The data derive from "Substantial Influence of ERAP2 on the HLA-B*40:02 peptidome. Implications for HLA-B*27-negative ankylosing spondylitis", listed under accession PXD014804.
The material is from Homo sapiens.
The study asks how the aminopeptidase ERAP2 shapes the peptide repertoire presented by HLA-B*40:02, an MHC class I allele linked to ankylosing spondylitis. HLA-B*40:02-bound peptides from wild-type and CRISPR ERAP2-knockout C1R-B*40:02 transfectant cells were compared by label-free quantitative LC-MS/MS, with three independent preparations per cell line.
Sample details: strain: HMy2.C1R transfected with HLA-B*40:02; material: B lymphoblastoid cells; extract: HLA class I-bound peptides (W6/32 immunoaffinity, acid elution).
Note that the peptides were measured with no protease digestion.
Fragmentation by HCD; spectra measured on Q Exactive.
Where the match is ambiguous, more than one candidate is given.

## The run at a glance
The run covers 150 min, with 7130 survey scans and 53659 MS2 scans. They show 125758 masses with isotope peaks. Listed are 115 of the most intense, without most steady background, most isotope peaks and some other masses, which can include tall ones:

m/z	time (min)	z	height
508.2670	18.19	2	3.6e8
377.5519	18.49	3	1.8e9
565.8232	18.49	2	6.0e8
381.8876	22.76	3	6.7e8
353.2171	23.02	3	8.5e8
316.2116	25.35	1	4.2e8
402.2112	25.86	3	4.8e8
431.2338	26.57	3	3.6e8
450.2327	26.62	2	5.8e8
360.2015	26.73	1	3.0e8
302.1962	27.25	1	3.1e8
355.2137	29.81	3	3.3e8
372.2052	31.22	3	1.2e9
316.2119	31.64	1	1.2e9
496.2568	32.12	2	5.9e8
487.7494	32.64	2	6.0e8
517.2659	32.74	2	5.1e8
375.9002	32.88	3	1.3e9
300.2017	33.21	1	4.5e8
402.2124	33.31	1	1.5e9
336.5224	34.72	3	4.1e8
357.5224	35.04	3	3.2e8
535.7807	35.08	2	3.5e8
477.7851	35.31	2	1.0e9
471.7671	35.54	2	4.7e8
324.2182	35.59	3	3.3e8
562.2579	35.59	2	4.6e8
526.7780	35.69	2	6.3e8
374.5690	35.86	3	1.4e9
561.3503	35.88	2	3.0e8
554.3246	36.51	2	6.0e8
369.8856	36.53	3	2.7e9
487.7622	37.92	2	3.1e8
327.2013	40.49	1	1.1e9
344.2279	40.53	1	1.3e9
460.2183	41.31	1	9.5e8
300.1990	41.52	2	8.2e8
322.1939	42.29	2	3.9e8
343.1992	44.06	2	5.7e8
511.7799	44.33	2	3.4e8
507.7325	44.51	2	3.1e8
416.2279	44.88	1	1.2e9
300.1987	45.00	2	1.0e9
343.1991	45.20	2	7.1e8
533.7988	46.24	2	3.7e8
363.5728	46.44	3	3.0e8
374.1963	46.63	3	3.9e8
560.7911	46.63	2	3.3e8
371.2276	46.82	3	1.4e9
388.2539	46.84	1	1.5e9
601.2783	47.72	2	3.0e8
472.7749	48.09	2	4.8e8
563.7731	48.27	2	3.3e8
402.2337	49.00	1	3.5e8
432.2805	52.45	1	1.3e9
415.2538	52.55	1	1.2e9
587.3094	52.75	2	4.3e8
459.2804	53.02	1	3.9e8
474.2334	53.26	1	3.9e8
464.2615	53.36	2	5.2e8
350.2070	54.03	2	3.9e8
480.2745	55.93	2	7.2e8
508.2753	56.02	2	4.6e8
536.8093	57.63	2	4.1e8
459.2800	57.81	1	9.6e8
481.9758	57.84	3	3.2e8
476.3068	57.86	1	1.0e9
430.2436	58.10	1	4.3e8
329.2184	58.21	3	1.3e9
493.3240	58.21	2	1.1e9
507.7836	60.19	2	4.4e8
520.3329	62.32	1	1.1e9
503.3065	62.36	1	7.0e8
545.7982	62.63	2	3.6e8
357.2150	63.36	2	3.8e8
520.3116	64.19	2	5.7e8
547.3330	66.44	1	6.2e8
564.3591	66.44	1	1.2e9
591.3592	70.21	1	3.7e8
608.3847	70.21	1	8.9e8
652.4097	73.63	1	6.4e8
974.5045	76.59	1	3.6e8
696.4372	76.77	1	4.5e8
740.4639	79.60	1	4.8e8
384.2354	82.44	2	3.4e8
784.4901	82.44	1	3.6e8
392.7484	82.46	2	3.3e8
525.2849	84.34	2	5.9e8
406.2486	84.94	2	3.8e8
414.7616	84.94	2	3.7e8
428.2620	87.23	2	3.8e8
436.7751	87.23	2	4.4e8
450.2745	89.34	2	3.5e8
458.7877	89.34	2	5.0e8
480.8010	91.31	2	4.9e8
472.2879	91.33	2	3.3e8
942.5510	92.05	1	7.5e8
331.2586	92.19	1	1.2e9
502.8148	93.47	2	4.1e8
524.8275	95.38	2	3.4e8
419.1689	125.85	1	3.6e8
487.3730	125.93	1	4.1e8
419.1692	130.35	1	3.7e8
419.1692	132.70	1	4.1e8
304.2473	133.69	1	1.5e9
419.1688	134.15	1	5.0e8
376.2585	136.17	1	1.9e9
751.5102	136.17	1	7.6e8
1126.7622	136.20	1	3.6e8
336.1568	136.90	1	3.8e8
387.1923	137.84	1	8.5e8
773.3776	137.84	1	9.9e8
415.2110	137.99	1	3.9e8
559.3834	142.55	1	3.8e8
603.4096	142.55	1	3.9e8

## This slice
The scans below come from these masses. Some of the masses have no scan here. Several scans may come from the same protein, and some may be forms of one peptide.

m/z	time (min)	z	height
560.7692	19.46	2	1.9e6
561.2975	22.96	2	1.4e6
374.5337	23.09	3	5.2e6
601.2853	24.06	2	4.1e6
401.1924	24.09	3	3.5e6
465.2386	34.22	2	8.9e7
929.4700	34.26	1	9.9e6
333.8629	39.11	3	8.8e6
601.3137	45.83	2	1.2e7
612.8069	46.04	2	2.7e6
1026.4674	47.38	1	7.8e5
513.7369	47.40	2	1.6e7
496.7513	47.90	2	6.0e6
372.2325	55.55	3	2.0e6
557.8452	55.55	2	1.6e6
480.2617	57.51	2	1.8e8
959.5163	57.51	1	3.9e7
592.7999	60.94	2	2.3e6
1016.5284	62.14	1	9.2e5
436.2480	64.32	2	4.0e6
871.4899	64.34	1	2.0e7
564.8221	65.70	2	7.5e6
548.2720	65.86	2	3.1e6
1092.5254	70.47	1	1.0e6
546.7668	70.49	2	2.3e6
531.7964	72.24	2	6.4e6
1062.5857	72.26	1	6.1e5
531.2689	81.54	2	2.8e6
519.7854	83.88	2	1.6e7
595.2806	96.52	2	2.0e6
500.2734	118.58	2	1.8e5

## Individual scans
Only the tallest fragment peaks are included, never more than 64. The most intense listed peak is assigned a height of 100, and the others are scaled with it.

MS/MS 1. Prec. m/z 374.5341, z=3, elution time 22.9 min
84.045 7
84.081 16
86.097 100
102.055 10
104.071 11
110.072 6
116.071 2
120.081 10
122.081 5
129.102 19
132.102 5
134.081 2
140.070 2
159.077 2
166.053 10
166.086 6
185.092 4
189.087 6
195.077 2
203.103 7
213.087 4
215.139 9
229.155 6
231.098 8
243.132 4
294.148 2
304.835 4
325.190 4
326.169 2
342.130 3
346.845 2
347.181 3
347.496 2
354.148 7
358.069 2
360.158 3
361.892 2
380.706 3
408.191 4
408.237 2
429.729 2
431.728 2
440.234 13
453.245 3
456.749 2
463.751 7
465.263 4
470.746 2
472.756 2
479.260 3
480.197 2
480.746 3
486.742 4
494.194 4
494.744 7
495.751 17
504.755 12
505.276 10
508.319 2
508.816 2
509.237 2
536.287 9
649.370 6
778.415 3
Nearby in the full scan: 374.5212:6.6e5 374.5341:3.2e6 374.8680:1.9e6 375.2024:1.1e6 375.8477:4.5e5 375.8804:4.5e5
Fragment ions: 84.045 = immonium E-H2O, 84.081 = immonium K-NH3, 86.097 = immonium L/I, 102.055 = immonium E, 166.053 = y1, 203.103 = ET-CO internal, 213.087 = ET-H2O internal, 215.139 = a2, 231.098 = ET internal, 243.132 = b2, 294.148 = y2, 325.190 = y5++, 326.169 = b3-H2O, 380.706 = y6-H2O++, 408.191 = y3, 408.237 = y7-CH4SO++, 440.234 = y7++, 472.756 = y8-CH4SO++, 495.751 = y8-H2O++, 504.755 = y8++, 536.287 = y4, 649.370 = y5, 778.415 = y6
Matches:
  IETEIKNKM(+15.99) (prob. 0.98)

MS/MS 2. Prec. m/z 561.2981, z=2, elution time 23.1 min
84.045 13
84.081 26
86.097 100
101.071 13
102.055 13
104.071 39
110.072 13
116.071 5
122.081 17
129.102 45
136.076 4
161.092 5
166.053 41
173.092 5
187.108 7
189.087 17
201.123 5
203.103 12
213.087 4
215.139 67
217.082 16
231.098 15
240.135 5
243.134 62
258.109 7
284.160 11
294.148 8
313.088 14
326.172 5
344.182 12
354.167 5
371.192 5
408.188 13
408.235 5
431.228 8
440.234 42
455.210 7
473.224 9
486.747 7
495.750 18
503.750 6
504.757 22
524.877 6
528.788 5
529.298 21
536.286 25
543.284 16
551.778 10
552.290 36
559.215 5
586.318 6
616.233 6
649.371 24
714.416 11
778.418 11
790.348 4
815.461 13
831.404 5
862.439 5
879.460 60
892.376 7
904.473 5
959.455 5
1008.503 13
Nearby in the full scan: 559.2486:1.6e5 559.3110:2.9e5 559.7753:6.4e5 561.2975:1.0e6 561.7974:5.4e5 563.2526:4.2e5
Same neutral mass as scan 1, in a different charge state and at about the same time. The peaks in common include scan 1's y1, y2, y3, y4, y5, y6, y7++ and y8++.
Fragment ions: 84.045 = immonium E-H2O, 84.081 = immonium K-NH3, 86.097 = immonium L/I, 102.055 = immonium E, 166.053 = y1, 203.103 = ET-CO internal, 213.087 = ET-H2O internal, 215.139 = a2, 231.098 = ET internal, 243.134 = b2, 294.148 = y2, 326.172 = b3-H2O, 344.182 = b3, 408.188 = y3, 408.235 = y7-CH4SO++, 431.228 = y7-H2O++, 440.234 = y7++, 455.210 = b4-H2O, 473.224 = b4, 495.750 = y8-H2O++, 504.757 = y8++, 529.298 = parent-CH4SO++, 536.286 = y4, 552.290 = parent-H2O++, 649.371 = y5, 714.416 = y6-CH4SO, 778.418 = y6, 815.461 = y7-CH4SO, 862.439 = y7-NH3, 879.460 = y7, 1008.503 = y8
Matches:
  IETEIKNKM(+15.99) (prob. 0.99)

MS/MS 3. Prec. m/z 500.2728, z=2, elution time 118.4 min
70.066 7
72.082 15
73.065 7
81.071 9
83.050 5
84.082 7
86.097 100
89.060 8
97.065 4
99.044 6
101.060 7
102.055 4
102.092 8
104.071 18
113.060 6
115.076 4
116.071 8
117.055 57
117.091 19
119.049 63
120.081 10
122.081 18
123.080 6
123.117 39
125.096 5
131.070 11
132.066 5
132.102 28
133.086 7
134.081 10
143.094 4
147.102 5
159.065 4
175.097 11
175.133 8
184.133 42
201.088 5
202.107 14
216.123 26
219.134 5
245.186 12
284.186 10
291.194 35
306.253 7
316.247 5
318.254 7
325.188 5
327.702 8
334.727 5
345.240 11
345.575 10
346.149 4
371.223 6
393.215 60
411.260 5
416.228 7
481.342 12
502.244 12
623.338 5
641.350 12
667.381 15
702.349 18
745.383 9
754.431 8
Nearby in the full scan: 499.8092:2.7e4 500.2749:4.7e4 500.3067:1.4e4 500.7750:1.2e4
Fragment ions: nothing assigned
Matches: not identified

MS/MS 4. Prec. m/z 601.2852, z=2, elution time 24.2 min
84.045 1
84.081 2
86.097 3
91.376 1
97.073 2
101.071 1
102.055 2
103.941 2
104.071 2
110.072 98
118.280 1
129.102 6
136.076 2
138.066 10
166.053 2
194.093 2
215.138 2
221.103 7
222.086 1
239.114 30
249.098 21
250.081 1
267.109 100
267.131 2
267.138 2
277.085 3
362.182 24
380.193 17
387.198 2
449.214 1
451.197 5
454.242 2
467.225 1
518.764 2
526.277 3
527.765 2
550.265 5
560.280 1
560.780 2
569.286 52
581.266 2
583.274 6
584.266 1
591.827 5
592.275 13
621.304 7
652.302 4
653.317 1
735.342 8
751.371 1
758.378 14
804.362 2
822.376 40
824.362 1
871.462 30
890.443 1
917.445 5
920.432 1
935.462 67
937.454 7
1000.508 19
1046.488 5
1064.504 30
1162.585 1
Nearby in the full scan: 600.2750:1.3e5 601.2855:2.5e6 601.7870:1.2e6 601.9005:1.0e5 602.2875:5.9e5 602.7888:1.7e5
Fragment ions: 84.045 = immonium E-H2O, 86.097 = immonium L/I, 102.055 = immonium E, 110.072 = immonium H, 166.053 = y1, 239.114 = a2, 249.098 = b2-H2O, 267.109 = b2, 277.085 = y2-H2O, 362.182 = b3-H2O, 380.193 = b3, 387.198 = y3-CH4SO, 449.214 = b4-H2O, 451.197 = y3, 454.242 = b8++, 467.225 = b4, 518.764 = b9++, 550.265 = y4, 569.286 = parent-CH4SO++, 581.266 = b5, 592.275 = parent-H2O++, 621.304 = y5, 652.302 = b6, 735.342 = y6, 751.371 = b7, 758.378 = y7-CH4SO, 804.362 = y7-H2O, 822.376 = y7, 871.462 = y8-CH4SO, 890.443 = b8-NH3, 917.445 = y8-H2O, 935.462 = y8, 1000.508 = y9-CH4SO, 1046.488 = y9-H2O, 1064.504 = y9
Matches:
  HEISNAVREM(+15.99) (prob. 0.99)

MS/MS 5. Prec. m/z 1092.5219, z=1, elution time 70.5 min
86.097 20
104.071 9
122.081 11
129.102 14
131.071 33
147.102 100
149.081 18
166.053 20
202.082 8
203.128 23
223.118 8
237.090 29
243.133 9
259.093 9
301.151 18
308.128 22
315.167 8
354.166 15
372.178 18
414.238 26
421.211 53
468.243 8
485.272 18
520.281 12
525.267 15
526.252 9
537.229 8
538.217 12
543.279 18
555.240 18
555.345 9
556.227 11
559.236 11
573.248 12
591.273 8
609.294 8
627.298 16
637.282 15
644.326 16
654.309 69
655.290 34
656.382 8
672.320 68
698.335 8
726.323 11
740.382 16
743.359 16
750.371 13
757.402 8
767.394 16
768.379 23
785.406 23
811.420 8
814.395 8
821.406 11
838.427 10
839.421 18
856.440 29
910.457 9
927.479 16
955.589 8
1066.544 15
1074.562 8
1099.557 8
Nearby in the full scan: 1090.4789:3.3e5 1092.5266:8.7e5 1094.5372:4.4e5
Fragment ions: 86.097 = immonium L/I, 166.053 = y1, 202.082 = SN internal, 237.090 = y2, 243.133 = EL internal, 259.093 = b2, 301.151 = SNV internal, 308.128 = y3, 315.167 = LSN internal, 372.178 = b3, 414.238 = LSNV internal, 421.211 = y4, 520.281 = y5, 555.240 = b5-H2O, 556.227 = b5-NH3, 573.248 = b5, 644.326 = a6, 654.309 = b6-H2O, 655.290 = b6-NH3, 672.320 = b6, 767.394 = b7-H2O, 768.379 = b7-NH3, 785.406 = b7, 838.427 = b8-H2O, 839.421 = b8-NH3, 856.440 = b8, 910.457 = b9-NH3, 927.479 = b9
Matches:
  EELSNVLAAM(+15.99) (prob. 0.99)

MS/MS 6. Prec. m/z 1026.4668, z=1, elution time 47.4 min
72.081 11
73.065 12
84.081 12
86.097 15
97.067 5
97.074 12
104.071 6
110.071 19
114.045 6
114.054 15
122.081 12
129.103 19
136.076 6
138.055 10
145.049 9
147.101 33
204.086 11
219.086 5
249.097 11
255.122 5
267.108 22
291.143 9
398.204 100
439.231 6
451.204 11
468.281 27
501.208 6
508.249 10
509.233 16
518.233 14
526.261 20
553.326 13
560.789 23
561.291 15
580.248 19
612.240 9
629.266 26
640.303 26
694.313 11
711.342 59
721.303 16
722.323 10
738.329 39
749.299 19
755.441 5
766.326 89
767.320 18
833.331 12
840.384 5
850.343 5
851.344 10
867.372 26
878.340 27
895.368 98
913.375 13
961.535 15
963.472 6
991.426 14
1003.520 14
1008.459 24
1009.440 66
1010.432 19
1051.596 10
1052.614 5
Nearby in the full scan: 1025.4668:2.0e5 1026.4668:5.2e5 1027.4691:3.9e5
Fragment ions: 86.097 = immonium L/I, 110.071 = immonium H, 249.097 = HE-H2O internal, 267.108 = HE internal, 398.204 = y3, 451.204 = ANQH internal, 501.208 = b4, 508.249 = y4-H2O, 509.233 = y4-NH3, 526.261 = y4, 612.240 = b5-NH3, 629.266 = b5, 640.303 = y5, 694.313 = y6-NH3, 711.342 = y6, 738.329 = a6, 749.299 = b6-NH3, 766.326 = b6, 840.384 = y7, 867.372 = a7, 878.340 = b7-NH3, 895.368 = b7, 1008.459 = parent-H2O, 1009.440 = parent-NH3
Matches:
  WEANQHEL (prob. 0.99)

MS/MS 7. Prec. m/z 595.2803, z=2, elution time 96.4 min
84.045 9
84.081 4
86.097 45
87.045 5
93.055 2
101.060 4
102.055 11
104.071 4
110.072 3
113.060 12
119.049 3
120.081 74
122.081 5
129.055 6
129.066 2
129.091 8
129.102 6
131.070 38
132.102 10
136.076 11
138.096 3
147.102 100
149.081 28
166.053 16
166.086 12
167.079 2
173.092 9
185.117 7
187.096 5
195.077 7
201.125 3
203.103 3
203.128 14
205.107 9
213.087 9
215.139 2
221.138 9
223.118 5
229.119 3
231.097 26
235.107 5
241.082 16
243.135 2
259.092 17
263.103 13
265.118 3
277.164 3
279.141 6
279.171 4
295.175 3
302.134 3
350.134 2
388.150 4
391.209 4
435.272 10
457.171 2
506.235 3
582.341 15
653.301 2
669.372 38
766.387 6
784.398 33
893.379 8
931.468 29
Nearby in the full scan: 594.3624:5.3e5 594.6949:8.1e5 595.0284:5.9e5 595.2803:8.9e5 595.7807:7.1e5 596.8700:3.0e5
Fragment ions: 84.045 = immonium E-H2O, 86.097 = immonium L/I, 102.055 = a1, 120.081 = immonium F, 166.086 = y1, 231.097 = a2, 235.107 = SF internal, 241.082 = b2-H2O, 259.092 = b2, 263.103 = FD internal, 279.171 = y2, 350.134 = FDS internal, 388.150 = b3-H2O, 391.209 = SFR internal, 435.272 = y3, 506.235 = DSFR internal, 582.341 = y4, 669.372 = y5, 766.387 = y6-H2O, 784.398 = y6, 893.379 = b7-H2O, 931.468 = y7
Matches:
  EEFDSFRIF (prob. 0.99)

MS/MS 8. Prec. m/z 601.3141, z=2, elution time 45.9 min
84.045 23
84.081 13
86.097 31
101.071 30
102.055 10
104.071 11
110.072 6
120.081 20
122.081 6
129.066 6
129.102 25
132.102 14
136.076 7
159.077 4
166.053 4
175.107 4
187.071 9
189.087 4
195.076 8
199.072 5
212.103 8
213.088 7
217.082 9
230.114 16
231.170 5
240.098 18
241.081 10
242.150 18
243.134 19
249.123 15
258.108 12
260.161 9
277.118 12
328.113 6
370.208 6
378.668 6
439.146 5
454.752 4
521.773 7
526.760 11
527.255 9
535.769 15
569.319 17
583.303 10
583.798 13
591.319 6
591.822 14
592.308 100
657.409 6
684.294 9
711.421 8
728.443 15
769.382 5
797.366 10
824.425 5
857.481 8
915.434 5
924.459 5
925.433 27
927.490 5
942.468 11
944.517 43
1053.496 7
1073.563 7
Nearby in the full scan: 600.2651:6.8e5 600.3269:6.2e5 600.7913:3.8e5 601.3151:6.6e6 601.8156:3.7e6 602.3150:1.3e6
Fragment ions: 84.045 = immonium E-H2O, 86.097 = immonium L/I, 101.071 = a1, 102.055 = immonium E, 132.102 = y1, 189.087 = ES-CO internal, 199.072 = ES-H2O internal, 217.082 = ES internal, 230.114 = a2, 240.098 = b2-H2O, 241.081 = b2-NH3, 242.150 = y2-H2O, 243.134 = y2-NH3, 258.108 = b2, 260.161 = y2, 328.113 = b3-NH3, 370.208 = y3-H2O, 526.760 = b9-H2O++, 527.255 = b9-NH3++, 535.769 = b9++, 592.308 = parent-H2O++, 657.409 = y5, 684.294 = b6-NH3, 711.421 = y6-NH3, 728.443 = y6, 857.481 = y7, 924.459 = b8-H2O, 925.433 = b8-NH3, 927.490 = y8-NH3, 942.468 = b8, 944.517 = y8, 1053.496 = b9-NH3, 1073.563 = y9
Matches:
  QESEARIQQL (prob. 0.99)

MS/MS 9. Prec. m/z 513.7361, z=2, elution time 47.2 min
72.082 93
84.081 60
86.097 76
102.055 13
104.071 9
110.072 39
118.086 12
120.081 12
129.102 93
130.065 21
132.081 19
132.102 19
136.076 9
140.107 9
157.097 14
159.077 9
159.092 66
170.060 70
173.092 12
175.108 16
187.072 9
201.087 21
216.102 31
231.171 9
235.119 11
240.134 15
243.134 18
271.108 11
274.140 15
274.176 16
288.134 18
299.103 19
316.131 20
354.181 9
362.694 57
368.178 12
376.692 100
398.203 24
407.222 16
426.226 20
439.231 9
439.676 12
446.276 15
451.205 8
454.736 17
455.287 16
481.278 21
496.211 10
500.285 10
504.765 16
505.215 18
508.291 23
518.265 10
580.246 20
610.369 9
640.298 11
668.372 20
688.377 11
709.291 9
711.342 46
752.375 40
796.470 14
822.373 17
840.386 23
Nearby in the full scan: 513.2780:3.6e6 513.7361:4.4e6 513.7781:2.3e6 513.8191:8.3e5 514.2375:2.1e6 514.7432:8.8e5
The same neutral mass as scan 6, at another charge and at about the same time. Recurring here: scan 6's y3, y6 and y7.
Fragment ions: 86.097 = immonium L/I, 102.055 = immonium E, 110.072 = immonium H, 132.102 = y1, 159.092 = immonium W, 243.134 = y2-H2O, 288.134 = a2, 316.131 = b2, 398.203 = y3, 439.676 = b7-NH3++, 451.205 = ANQH internal, 711.342 = y6, 822.373 = y7-H2O, 840.386 = y7
Matches:
  WEANQHEL (prob. 0.99)
Probably co-isolated: KEM(+15.99)LPHVGV (2+), giving 118.086 = y1, 175.108 = y2, 274.176 = y3, 508.291 = y5, 518.265 = b4, 752.375 = b6

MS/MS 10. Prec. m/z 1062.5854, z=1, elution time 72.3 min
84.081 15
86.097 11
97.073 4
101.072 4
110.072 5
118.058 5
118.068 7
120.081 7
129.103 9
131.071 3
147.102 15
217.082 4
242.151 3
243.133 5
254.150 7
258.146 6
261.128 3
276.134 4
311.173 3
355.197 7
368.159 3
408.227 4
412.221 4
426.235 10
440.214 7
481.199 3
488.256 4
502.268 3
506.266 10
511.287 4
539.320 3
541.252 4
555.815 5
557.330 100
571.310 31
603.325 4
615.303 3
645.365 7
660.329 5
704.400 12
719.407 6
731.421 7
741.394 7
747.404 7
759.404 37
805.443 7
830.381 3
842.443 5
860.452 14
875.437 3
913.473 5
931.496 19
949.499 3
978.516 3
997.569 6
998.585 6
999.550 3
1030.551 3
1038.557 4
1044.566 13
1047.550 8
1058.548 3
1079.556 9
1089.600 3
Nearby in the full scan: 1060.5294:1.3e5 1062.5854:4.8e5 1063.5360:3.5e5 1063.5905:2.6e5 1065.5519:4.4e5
Fragment ions: 84.081 = immonium K-NH3, 86.097 = immonium L/I, 120.081 = immonium F, 254.150 = PGV internal, 258.146 = b2, 355.197 = PGVT internal, 426.235 = PGVTA internal, 506.266 = b4, 539.320 = y6-H2O, 557.330 = y6, 603.325 = b5, 660.329 = b6, 704.400 = y7, 741.394 = b7-H2O, 759.404 = b7, 805.443 = y8, 842.443 = b8-H2O, 860.452 = b8, 913.473 = b9-H2O, 931.496 = b9, 1044.566 = parent-H2O
Matches:
  KETFPGVTAL (prob. 0.99)

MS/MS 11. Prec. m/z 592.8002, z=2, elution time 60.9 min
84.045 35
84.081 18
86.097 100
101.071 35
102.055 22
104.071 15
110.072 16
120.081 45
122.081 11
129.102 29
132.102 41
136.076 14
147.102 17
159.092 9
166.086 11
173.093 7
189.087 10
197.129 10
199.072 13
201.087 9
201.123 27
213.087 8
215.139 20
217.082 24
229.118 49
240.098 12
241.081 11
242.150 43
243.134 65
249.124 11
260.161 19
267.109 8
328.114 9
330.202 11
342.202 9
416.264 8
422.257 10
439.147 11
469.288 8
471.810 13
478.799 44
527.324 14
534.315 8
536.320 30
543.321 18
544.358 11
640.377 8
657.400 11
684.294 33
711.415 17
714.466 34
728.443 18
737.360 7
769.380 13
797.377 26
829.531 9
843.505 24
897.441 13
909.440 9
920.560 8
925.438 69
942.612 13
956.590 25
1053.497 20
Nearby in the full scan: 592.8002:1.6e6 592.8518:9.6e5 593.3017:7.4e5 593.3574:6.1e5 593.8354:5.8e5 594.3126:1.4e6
Relative to scan 8, this peptide measures about 17.03 Da lighter. The peaks in common include that scan's y1, y2, y5 and y6. Shifted by that mass: scan 8's b2 to 241.081, b8 to 925.438.
Fragment ions: 84.045 = a1, 86.097 = immonium L/I, 101.071 = immonium Q, 102.055 = immonium E, 132.102 = y1, 213.087 = a2, 241.081 = b2, 242.150 = y2-H2O, 243.134 = y2-NH3, 260.161 = y2, 328.114 = b3, 439.147 = b4-H2O, 469.288 = ARIQ internal, 640.377 = y5-NH3, 657.400 = y5, 684.294 = b6, 711.415 = y6-NH3, 728.443 = y6, 769.380 = a7, 797.377 = b7, 897.441 = a8, 925.438 = b8, 1053.497 = b9
Matches:
  (-17.03)-QESEARIQQL (prob. 0.99)

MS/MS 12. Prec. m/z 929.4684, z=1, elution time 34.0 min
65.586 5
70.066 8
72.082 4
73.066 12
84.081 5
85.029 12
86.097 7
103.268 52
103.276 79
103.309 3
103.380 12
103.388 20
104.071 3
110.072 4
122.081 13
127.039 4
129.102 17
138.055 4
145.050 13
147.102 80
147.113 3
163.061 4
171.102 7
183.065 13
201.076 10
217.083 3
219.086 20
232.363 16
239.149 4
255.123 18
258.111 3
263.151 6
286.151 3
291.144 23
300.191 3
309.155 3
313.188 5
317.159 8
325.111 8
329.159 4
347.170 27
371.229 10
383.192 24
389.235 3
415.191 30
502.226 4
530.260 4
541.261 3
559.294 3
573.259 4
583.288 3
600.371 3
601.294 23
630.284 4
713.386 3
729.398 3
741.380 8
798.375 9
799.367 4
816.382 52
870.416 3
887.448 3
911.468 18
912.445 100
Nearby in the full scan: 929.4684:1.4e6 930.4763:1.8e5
Fragment ions: 70.066 = immonium P, 86.097 = immonium L/I, 217.083 = b2, 300.191 = y3, 502.226 = b4, 573.259 = b5, 630.284 = b6, 713.386 = y7, 798.375 = b8, 911.468 = parent-H2O, 912.445 = parent-NH3
Matches:
  SEERAGAPL (prob. 0.98)

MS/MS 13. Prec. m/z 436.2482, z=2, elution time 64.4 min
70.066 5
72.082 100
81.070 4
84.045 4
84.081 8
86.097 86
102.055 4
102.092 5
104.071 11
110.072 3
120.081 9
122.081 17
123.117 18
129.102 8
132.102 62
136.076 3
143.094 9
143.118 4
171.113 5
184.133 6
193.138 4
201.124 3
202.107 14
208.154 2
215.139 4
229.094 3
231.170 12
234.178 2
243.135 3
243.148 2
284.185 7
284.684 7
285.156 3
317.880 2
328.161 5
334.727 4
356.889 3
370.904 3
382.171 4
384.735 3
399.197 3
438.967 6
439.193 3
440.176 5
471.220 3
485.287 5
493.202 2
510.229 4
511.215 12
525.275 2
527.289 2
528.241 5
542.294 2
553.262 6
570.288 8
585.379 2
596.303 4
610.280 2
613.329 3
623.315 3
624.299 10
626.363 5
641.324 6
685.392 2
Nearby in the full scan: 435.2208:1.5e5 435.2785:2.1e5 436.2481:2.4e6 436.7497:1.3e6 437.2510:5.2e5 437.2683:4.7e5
Fragment ions: 72.082 = immonium V, 84.045 = immonium E-H2O, 86.097 = immonium L/I, 102.055 = immonium E, 132.102 = y1, 143.118 = VA-CO internal, 171.113 = VA internal, 215.139 = a2, 229.094 = NGG internal, 231.170 = y2, 243.135 = b2, 285.156 = GGVA internal, 328.161 = NGGV internal, 471.220 = b5, 542.294 = a6, 553.262 = b6-NH3, 570.288 = b6, 613.329 = a7, 623.315 = b7-H2O, 624.299 = b7-NH3, 641.324 = b7
Matches:
  IENGGVAVL (prob. 0.95)

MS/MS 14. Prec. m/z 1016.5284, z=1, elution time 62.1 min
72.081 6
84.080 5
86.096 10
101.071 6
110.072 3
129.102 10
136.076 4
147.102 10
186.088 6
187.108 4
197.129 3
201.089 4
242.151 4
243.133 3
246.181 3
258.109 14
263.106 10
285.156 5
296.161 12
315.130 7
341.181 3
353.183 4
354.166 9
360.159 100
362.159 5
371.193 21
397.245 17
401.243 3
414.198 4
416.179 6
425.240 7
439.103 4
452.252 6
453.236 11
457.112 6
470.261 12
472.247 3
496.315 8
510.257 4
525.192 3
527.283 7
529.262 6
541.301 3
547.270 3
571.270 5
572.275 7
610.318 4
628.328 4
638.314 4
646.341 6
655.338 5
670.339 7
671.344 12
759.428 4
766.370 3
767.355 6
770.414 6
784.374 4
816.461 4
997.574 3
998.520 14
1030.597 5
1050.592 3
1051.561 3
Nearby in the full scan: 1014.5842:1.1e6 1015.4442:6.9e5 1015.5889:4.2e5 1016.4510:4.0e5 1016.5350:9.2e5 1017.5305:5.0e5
Fragment ions: 72.081 = immonium V, 86.096 = immonium L/I, 101.071 = a1, 258.109 = b2, 285.156 = VGQ internal, 315.130 = GQE internal, 371.193 = b3, 414.198 = VGQE internal, 416.179 = GQET internal, 452.252 = b4-H2O, 453.236 = b4-NH3, 470.261 = b4, 510.257 = b5-NH3, 527.283 = b5, 529.262 = y5-H2O, 547.270 = y5, 628.328 = y6-H2O, 638.314 = b6-NH3, 646.341 = y6, 655.338 = b6, 759.428 = y7, 766.370 = b7-H2O, 767.355 = b7-NH3, 998.520 = parent-H2O
Matches:
  QELVGQETL (prob. 0.99)

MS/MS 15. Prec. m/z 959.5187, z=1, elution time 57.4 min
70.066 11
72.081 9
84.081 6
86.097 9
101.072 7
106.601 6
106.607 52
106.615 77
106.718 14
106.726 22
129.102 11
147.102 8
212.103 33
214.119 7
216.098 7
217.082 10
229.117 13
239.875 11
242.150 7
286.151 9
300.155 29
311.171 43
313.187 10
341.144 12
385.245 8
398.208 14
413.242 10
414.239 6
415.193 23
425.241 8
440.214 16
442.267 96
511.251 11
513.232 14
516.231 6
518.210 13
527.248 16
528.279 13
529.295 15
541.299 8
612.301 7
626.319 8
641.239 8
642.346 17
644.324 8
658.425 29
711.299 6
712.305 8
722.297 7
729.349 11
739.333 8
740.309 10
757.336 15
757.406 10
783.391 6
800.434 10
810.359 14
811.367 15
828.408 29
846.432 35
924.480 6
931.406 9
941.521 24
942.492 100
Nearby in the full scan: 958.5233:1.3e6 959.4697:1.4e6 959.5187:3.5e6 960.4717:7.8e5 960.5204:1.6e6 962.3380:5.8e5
Fragment ions: 72.081 = immonium V, 86.097 = immonium L/I, 286.151 = b2, 414.239 = y4-H2O, 415.193 = b3, 511.251 = b4-NH3, 528.279 = b4, 729.349 = b6, 828.408 = b7, 941.521 = parent-H2O, 942.492 = parent-NH3
Matches:
  REELSNVL (prob. 0.95)
Probably co-isolated: SEVDSPNVL (1+), giving 217.082 = b2, 442.267 = y4, 518.210 = b5, 529.295 = y5, 644.324 = y6

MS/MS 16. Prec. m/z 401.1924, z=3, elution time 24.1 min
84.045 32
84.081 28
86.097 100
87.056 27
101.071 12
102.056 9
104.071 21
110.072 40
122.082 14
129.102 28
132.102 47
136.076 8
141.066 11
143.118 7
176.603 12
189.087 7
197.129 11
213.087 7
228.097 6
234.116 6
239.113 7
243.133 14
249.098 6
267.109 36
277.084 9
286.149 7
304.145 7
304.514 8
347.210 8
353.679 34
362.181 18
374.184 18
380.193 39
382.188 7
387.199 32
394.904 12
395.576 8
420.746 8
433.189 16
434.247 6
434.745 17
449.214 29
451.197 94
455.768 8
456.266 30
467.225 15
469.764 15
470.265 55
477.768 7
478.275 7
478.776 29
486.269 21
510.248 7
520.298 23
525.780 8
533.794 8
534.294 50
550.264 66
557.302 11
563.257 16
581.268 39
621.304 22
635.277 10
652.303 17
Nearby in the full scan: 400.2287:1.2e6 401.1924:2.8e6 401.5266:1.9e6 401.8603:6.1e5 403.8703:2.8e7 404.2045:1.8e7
The same neutral mass as scan 4, at another charge and at about the same time. Shared peaks include scan 4's b2, b3, b4, b5, b6, y3, y4 and y5.
Fragment ions: 84.045 = immonium E-H2O, 86.097 = immonium L/I, 87.056 = immonium N, 102.056 = immonium E, 110.072 = immonium H, 234.116 = b4++, 239.113 = a2, 243.133 = EI internal, 249.098 = b2-H2O, 267.109 = b2, 277.084 = y2-H2O, 286.149 = RE internal, 362.181 = b3-H2O, 380.193 = b3, 387.199 = y3-CH4SO, 433.189 = y3-H2O, 449.214 = b4-H2O, 451.197 = y3, 467.225 = b4, 486.269 = y4-CH4SO, 510.248 = b9-NH3++, 550.264 = y4, 557.302 = y5-CH4SO, 563.257 = b5-H2O, 581.268 = b5, 621.304 = y5, 635.277 = b6-NH3, 652.303 = b6
Matches:
  HEISNAVREM(+15.99) (prob. 0.99)

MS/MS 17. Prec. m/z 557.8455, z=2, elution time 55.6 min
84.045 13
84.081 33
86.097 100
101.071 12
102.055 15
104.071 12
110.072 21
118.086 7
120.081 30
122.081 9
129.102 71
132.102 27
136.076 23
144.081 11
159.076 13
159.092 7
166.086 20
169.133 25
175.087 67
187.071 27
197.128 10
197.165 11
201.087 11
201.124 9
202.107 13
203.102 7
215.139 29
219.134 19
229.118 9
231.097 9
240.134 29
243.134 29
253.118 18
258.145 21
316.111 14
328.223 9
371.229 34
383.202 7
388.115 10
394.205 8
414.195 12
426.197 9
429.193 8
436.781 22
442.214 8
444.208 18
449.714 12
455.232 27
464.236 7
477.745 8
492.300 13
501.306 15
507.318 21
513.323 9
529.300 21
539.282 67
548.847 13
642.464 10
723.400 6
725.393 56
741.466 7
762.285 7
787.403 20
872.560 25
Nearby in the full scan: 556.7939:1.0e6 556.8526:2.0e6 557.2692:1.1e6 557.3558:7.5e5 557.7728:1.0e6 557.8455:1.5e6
Fragment ions: 84.045 = immonium E-H2O, 84.081 = immonium K-NH3, 86.097 = immonium L/I, 102.055 = immonium E, 132.102 = y1, 215.139 = a2, 243.134 = b2, 436.781 = y7++, 492.300 = b8++, 501.306 = y8++, 548.847 = parent-H2O++, 642.464 = y5, 872.560 = y7
Matches:
  LETEKRLLL (prob. 0.95)

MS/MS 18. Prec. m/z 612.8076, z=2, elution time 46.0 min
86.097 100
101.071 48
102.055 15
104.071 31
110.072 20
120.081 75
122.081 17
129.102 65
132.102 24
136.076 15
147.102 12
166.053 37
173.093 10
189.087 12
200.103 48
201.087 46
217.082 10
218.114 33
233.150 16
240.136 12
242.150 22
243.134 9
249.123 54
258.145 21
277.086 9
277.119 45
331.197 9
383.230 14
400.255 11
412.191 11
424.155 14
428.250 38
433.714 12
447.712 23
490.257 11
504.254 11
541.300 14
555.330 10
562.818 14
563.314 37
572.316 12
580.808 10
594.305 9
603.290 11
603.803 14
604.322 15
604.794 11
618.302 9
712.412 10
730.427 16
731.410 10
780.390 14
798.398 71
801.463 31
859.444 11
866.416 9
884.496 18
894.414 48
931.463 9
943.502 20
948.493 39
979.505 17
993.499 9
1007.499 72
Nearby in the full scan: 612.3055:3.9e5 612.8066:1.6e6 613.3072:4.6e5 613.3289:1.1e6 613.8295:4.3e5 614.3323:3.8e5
Fragment ions: 86.097 = immonium L/I, 101.071 = immonium Q, 102.055 = immonium E, 120.081 = immonium F, 173.093 = AT internal, 200.103 = y2-H2O, 201.087 = y2-NH3, 218.114 = y2, 242.150 = LQ internal, 249.123 = a2, 277.086 = EM(+15.99) internal, 277.119 = b2, 331.197 = y3, 412.191 = b7++, 424.155 = b3, 447.712 = b8++, 504.254 = b9++, 580.808 = parent-CH4SO++, 603.803 = parent-H2O++, 712.412 = y7-H2O, 730.427 = y7, 801.463 = y8, 866.416 = a8, 884.496 = y9-CH4SO, 894.414 = b8, 931.463 = y9-NH3, 943.502 = b9-CH4SO, 948.493 = y9, 979.505 = a9, 1007.499 = b9
Matches:
  FEM(+15.99)ATRAALQA (prob. 0.99)

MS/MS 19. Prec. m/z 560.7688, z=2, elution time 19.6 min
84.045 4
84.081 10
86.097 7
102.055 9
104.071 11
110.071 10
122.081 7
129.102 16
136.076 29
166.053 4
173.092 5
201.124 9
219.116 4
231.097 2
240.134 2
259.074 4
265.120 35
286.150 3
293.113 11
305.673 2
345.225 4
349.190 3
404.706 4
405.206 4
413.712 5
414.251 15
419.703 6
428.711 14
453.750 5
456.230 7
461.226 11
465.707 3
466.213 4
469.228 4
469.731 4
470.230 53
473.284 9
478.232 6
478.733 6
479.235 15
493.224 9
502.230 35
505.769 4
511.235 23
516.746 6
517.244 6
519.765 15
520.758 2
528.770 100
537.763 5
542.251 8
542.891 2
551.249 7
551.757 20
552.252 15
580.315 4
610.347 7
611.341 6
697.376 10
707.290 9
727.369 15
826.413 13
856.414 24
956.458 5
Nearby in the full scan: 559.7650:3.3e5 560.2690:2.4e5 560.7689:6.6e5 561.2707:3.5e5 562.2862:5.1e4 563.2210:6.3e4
Fragment ions: 84.045 = immonium E-H2O, 84.081 = immonium K-NH3, 102.055 = immonium E, 201.124 = y2-CH4SO, 265.120 = y2, 286.150 = b2, 414.251 = b3, 419.703 = b7-H2O++, 428.711 = b7++, 493.224 = b8-H2O++, 502.230 = b8++, 528.770 = parent-CH4SO++, 551.757 = parent-H2O++, 552.252 = parent-NH3++, 580.315 = b5-H2O, 707.290 = y6, 727.369 = b6, 856.414 = b7
Matches:
  REKPSEEM(+15.99)V (prob. 0.99)

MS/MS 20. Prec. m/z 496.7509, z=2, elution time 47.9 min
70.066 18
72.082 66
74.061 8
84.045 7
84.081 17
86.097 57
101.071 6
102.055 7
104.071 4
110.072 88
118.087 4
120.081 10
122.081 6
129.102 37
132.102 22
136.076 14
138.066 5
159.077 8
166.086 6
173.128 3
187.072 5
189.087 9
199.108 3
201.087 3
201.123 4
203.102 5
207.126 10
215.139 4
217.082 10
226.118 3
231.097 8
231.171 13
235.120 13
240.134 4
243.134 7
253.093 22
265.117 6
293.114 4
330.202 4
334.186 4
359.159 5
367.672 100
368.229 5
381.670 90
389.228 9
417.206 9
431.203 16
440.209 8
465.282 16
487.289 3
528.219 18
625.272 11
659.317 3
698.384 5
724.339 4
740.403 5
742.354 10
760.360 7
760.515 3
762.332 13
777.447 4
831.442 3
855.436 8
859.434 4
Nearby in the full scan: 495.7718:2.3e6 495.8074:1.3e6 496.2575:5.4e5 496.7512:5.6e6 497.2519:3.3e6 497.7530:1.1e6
Fragment ions: 70.066 = immonium P, 72.082 = immonium V, 84.045 = immonium Q-NH3, 86.097 = immonium L/I, 101.071 = immonium Q, 110.072 = immonium H, 120.081 = immonium F, 132.102 = y1, 207.126 = PH-CO internal, 226.118 = QP internal, 231.171 = y2, 235.120 = PH internal, 253.093 = b2, 334.186 = PHV internal, 368.229 = y3, 381.670 = b6++, 431.203 = b7++, 465.282 = y4, 528.219 = b4, 625.272 = b5, 740.403 = y6, 762.332 = b6, 855.436 = y7
Matches:
  HDFQPHVI (prob. 0.99)

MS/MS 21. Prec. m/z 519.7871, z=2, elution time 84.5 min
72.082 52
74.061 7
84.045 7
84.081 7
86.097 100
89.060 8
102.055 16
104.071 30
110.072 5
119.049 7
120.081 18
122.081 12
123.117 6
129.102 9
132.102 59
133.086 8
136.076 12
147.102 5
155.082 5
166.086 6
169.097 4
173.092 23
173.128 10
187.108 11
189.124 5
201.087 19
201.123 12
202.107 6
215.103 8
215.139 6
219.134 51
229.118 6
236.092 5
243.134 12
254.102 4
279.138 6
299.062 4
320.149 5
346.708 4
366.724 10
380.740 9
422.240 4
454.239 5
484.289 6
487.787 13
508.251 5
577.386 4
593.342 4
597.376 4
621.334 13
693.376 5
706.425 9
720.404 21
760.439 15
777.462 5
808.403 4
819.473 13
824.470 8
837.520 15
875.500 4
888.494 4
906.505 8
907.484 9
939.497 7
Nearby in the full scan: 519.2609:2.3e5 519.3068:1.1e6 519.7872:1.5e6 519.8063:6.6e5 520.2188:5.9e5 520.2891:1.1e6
Fragment ions: 72.082 = immonium V, 86.097 = immonium L/I, 132.102 = y1, 136.076 = immonium Y, 187.108 = a2, 215.103 = b2, 215.139 = y2-CH4SO, 279.138 = y2, 454.239 = b7++, 484.289 = b4, 487.787 = parent-CH4SO++, 597.376 = b5, 760.439 = b6, 824.470 = y6, 875.500 = y7-CH4SO, 907.484 = b7, 939.497 = y7
Matches:
  VDLRIYM(+15.99)L (prob. 0.99)

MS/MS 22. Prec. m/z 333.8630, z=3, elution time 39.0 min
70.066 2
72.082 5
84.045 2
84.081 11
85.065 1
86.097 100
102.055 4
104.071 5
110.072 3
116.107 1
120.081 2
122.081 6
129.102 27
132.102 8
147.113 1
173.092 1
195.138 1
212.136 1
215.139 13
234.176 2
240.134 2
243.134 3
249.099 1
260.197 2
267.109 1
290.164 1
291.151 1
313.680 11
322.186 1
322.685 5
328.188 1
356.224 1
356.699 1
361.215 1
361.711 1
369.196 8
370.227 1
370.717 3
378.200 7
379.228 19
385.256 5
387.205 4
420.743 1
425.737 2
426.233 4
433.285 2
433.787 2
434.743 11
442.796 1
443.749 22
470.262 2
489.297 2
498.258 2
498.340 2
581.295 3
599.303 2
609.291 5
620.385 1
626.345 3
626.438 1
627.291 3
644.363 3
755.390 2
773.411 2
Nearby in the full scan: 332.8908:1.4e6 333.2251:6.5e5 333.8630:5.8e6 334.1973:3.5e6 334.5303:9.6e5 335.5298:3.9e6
Fragment ions: 84.045 = immonium E-H2O, 86.097 = immonium L/I, 102.055 = immonium E, 132.102 = y1, 215.139 = a2, 243.134 = b2, 313.680 = y5-H2O++, 322.685 = y5++, 328.188 = parent-NH3+++, 356.224 = b3, 369.196 = b6-H2O++, 370.227 = y6-H2O++, 370.717 = y6-NH3++, 378.200 = b6++, 379.228 = y6++, 425.737 = b7-H2O++, 426.233 = b7-NH3++, 434.743 = b7++, 443.749 = y7++, 470.262 = b4, 581.295 = b5-H2O, 599.303 = b5, 626.345 = y5-H2O, 644.363 = y5, 755.390 = b6
Matches:
  LELNERLI (prob. 0.45)
  LELRENLL (prob. 0.45)
The evidence is split between these peptides.

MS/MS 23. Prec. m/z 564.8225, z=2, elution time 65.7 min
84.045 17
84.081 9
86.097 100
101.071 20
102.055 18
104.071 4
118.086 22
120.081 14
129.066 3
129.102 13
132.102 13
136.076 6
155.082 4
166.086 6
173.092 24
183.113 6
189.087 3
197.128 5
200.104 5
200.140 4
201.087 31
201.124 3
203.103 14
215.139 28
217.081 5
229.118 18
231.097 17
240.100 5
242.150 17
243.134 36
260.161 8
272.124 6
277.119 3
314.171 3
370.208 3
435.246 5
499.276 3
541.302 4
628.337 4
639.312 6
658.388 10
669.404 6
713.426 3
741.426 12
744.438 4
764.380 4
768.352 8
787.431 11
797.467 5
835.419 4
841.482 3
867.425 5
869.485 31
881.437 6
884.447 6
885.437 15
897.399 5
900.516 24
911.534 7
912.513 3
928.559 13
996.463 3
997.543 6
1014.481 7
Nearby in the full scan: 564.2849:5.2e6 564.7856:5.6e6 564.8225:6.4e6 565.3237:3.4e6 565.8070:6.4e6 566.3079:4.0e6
Fragment ions: 84.045 = immonium E-H2O, 86.097 = immonium L/I, 101.071 = immonium Q, 102.055 = immonium E, 132.102 = y1, 173.092 = a2, 183.113 = SL-H2O internal, 201.087 = b2, 201.124 = SL internal, 242.150 = y2-H2O, 243.134 = y2-NH3, 260.161 = y2, 272.124 = b3, 370.208 = y3-H2O, 435.246 = b8++, 499.276 = b9++, 628.337 = b6, 741.426 = b7, 744.438 = y6, 869.485 = b8, 911.534 = y8-NH3, 928.559 = y8, 997.543 = b9
Matches:
  AEALRSLQQL (prob. 0.99)
Probably co-isolated: IEAKFYEEV (2+), giving 118.086 = y1, 314.171 = b3, 881.437 = b7, 885.437 = y7, 1014.481 = y8

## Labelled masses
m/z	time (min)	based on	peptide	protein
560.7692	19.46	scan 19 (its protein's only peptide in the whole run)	REKPSEEM(+15.99)V	INTS3 (rests on one peptide)
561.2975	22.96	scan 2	IETEIKNKM(+15.99)	CACYBP
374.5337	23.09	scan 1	IETEIKNKM(+15.99)	CACYBP
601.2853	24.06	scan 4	HEISNAVREM(+15.99)	DHDDS
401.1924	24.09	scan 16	HEISNAVREM(+15.99)	DHDDS
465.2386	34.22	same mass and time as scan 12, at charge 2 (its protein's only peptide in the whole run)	SEERAGAPL	TBX2 (rests on one peptide)
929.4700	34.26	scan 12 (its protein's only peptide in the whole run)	SEERAGAPL	TBX2 (rests on one peptide)
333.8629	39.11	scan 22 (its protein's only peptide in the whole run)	LELNERLI (only a guess)	DOCK11, if the peptide is right (rests on one peptide)
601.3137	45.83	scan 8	QESEARIQQL	SUN2
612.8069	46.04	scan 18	FEM(+15.99)ATRAALQA	RHOA
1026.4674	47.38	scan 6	WEANQHEL	MR1
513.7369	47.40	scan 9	WEANQHEL	MR1
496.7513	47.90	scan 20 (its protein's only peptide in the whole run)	HDFQPHVI	MAT2B (rests on one peptide)
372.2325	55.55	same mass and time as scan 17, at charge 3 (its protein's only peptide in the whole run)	LETEKRLLL	TTC12 (rests on one peptide)
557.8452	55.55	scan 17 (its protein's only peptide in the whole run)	LETEKRLLL	TTC12 (rests on one peptide)
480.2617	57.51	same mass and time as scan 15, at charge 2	REELSNVL	RPL36
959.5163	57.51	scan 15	REELSNVL	RPL36
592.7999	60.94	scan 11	(-17.03)-QESEARIQQL	SUN2
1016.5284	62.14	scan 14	QELVGQETL	NELFB
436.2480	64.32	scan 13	IENGGVAVL	AIFM1
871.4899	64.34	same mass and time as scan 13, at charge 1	IENGGVAVL	AIFM1
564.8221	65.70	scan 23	AEALRSLQQL	ZNRD2
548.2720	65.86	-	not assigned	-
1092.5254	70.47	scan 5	EELSNVLAAM(+15.99)	RPL36
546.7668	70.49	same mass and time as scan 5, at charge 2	EELSNVLAAM(+15.99)	RPL36
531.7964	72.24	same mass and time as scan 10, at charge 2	KETFPGVTAL	MR1
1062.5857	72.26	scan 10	KETFPGVTAL	MR1
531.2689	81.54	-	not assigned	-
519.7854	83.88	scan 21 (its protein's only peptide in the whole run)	VDLRIYM(+15.99)L	SLC36A4 (rests on one peptide)
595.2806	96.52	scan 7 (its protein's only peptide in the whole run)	EEFDSFRIF	CAMLG (rests on one peptide)
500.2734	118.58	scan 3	not assigned	-

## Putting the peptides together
- Scans 5 and 15: 2 peptides of Large ribosomal subunit protein eL36 (RPL36, Q9Y3U8). These scans cover residues 87-97 of its 105 residues.
- Scans 6, 9 and 10: 2 peptides of Major histocompatibility complex class I-related protein 1 (MR1, Q95460). These scans cover residues 165-172 and 211-220 of its 341 residues.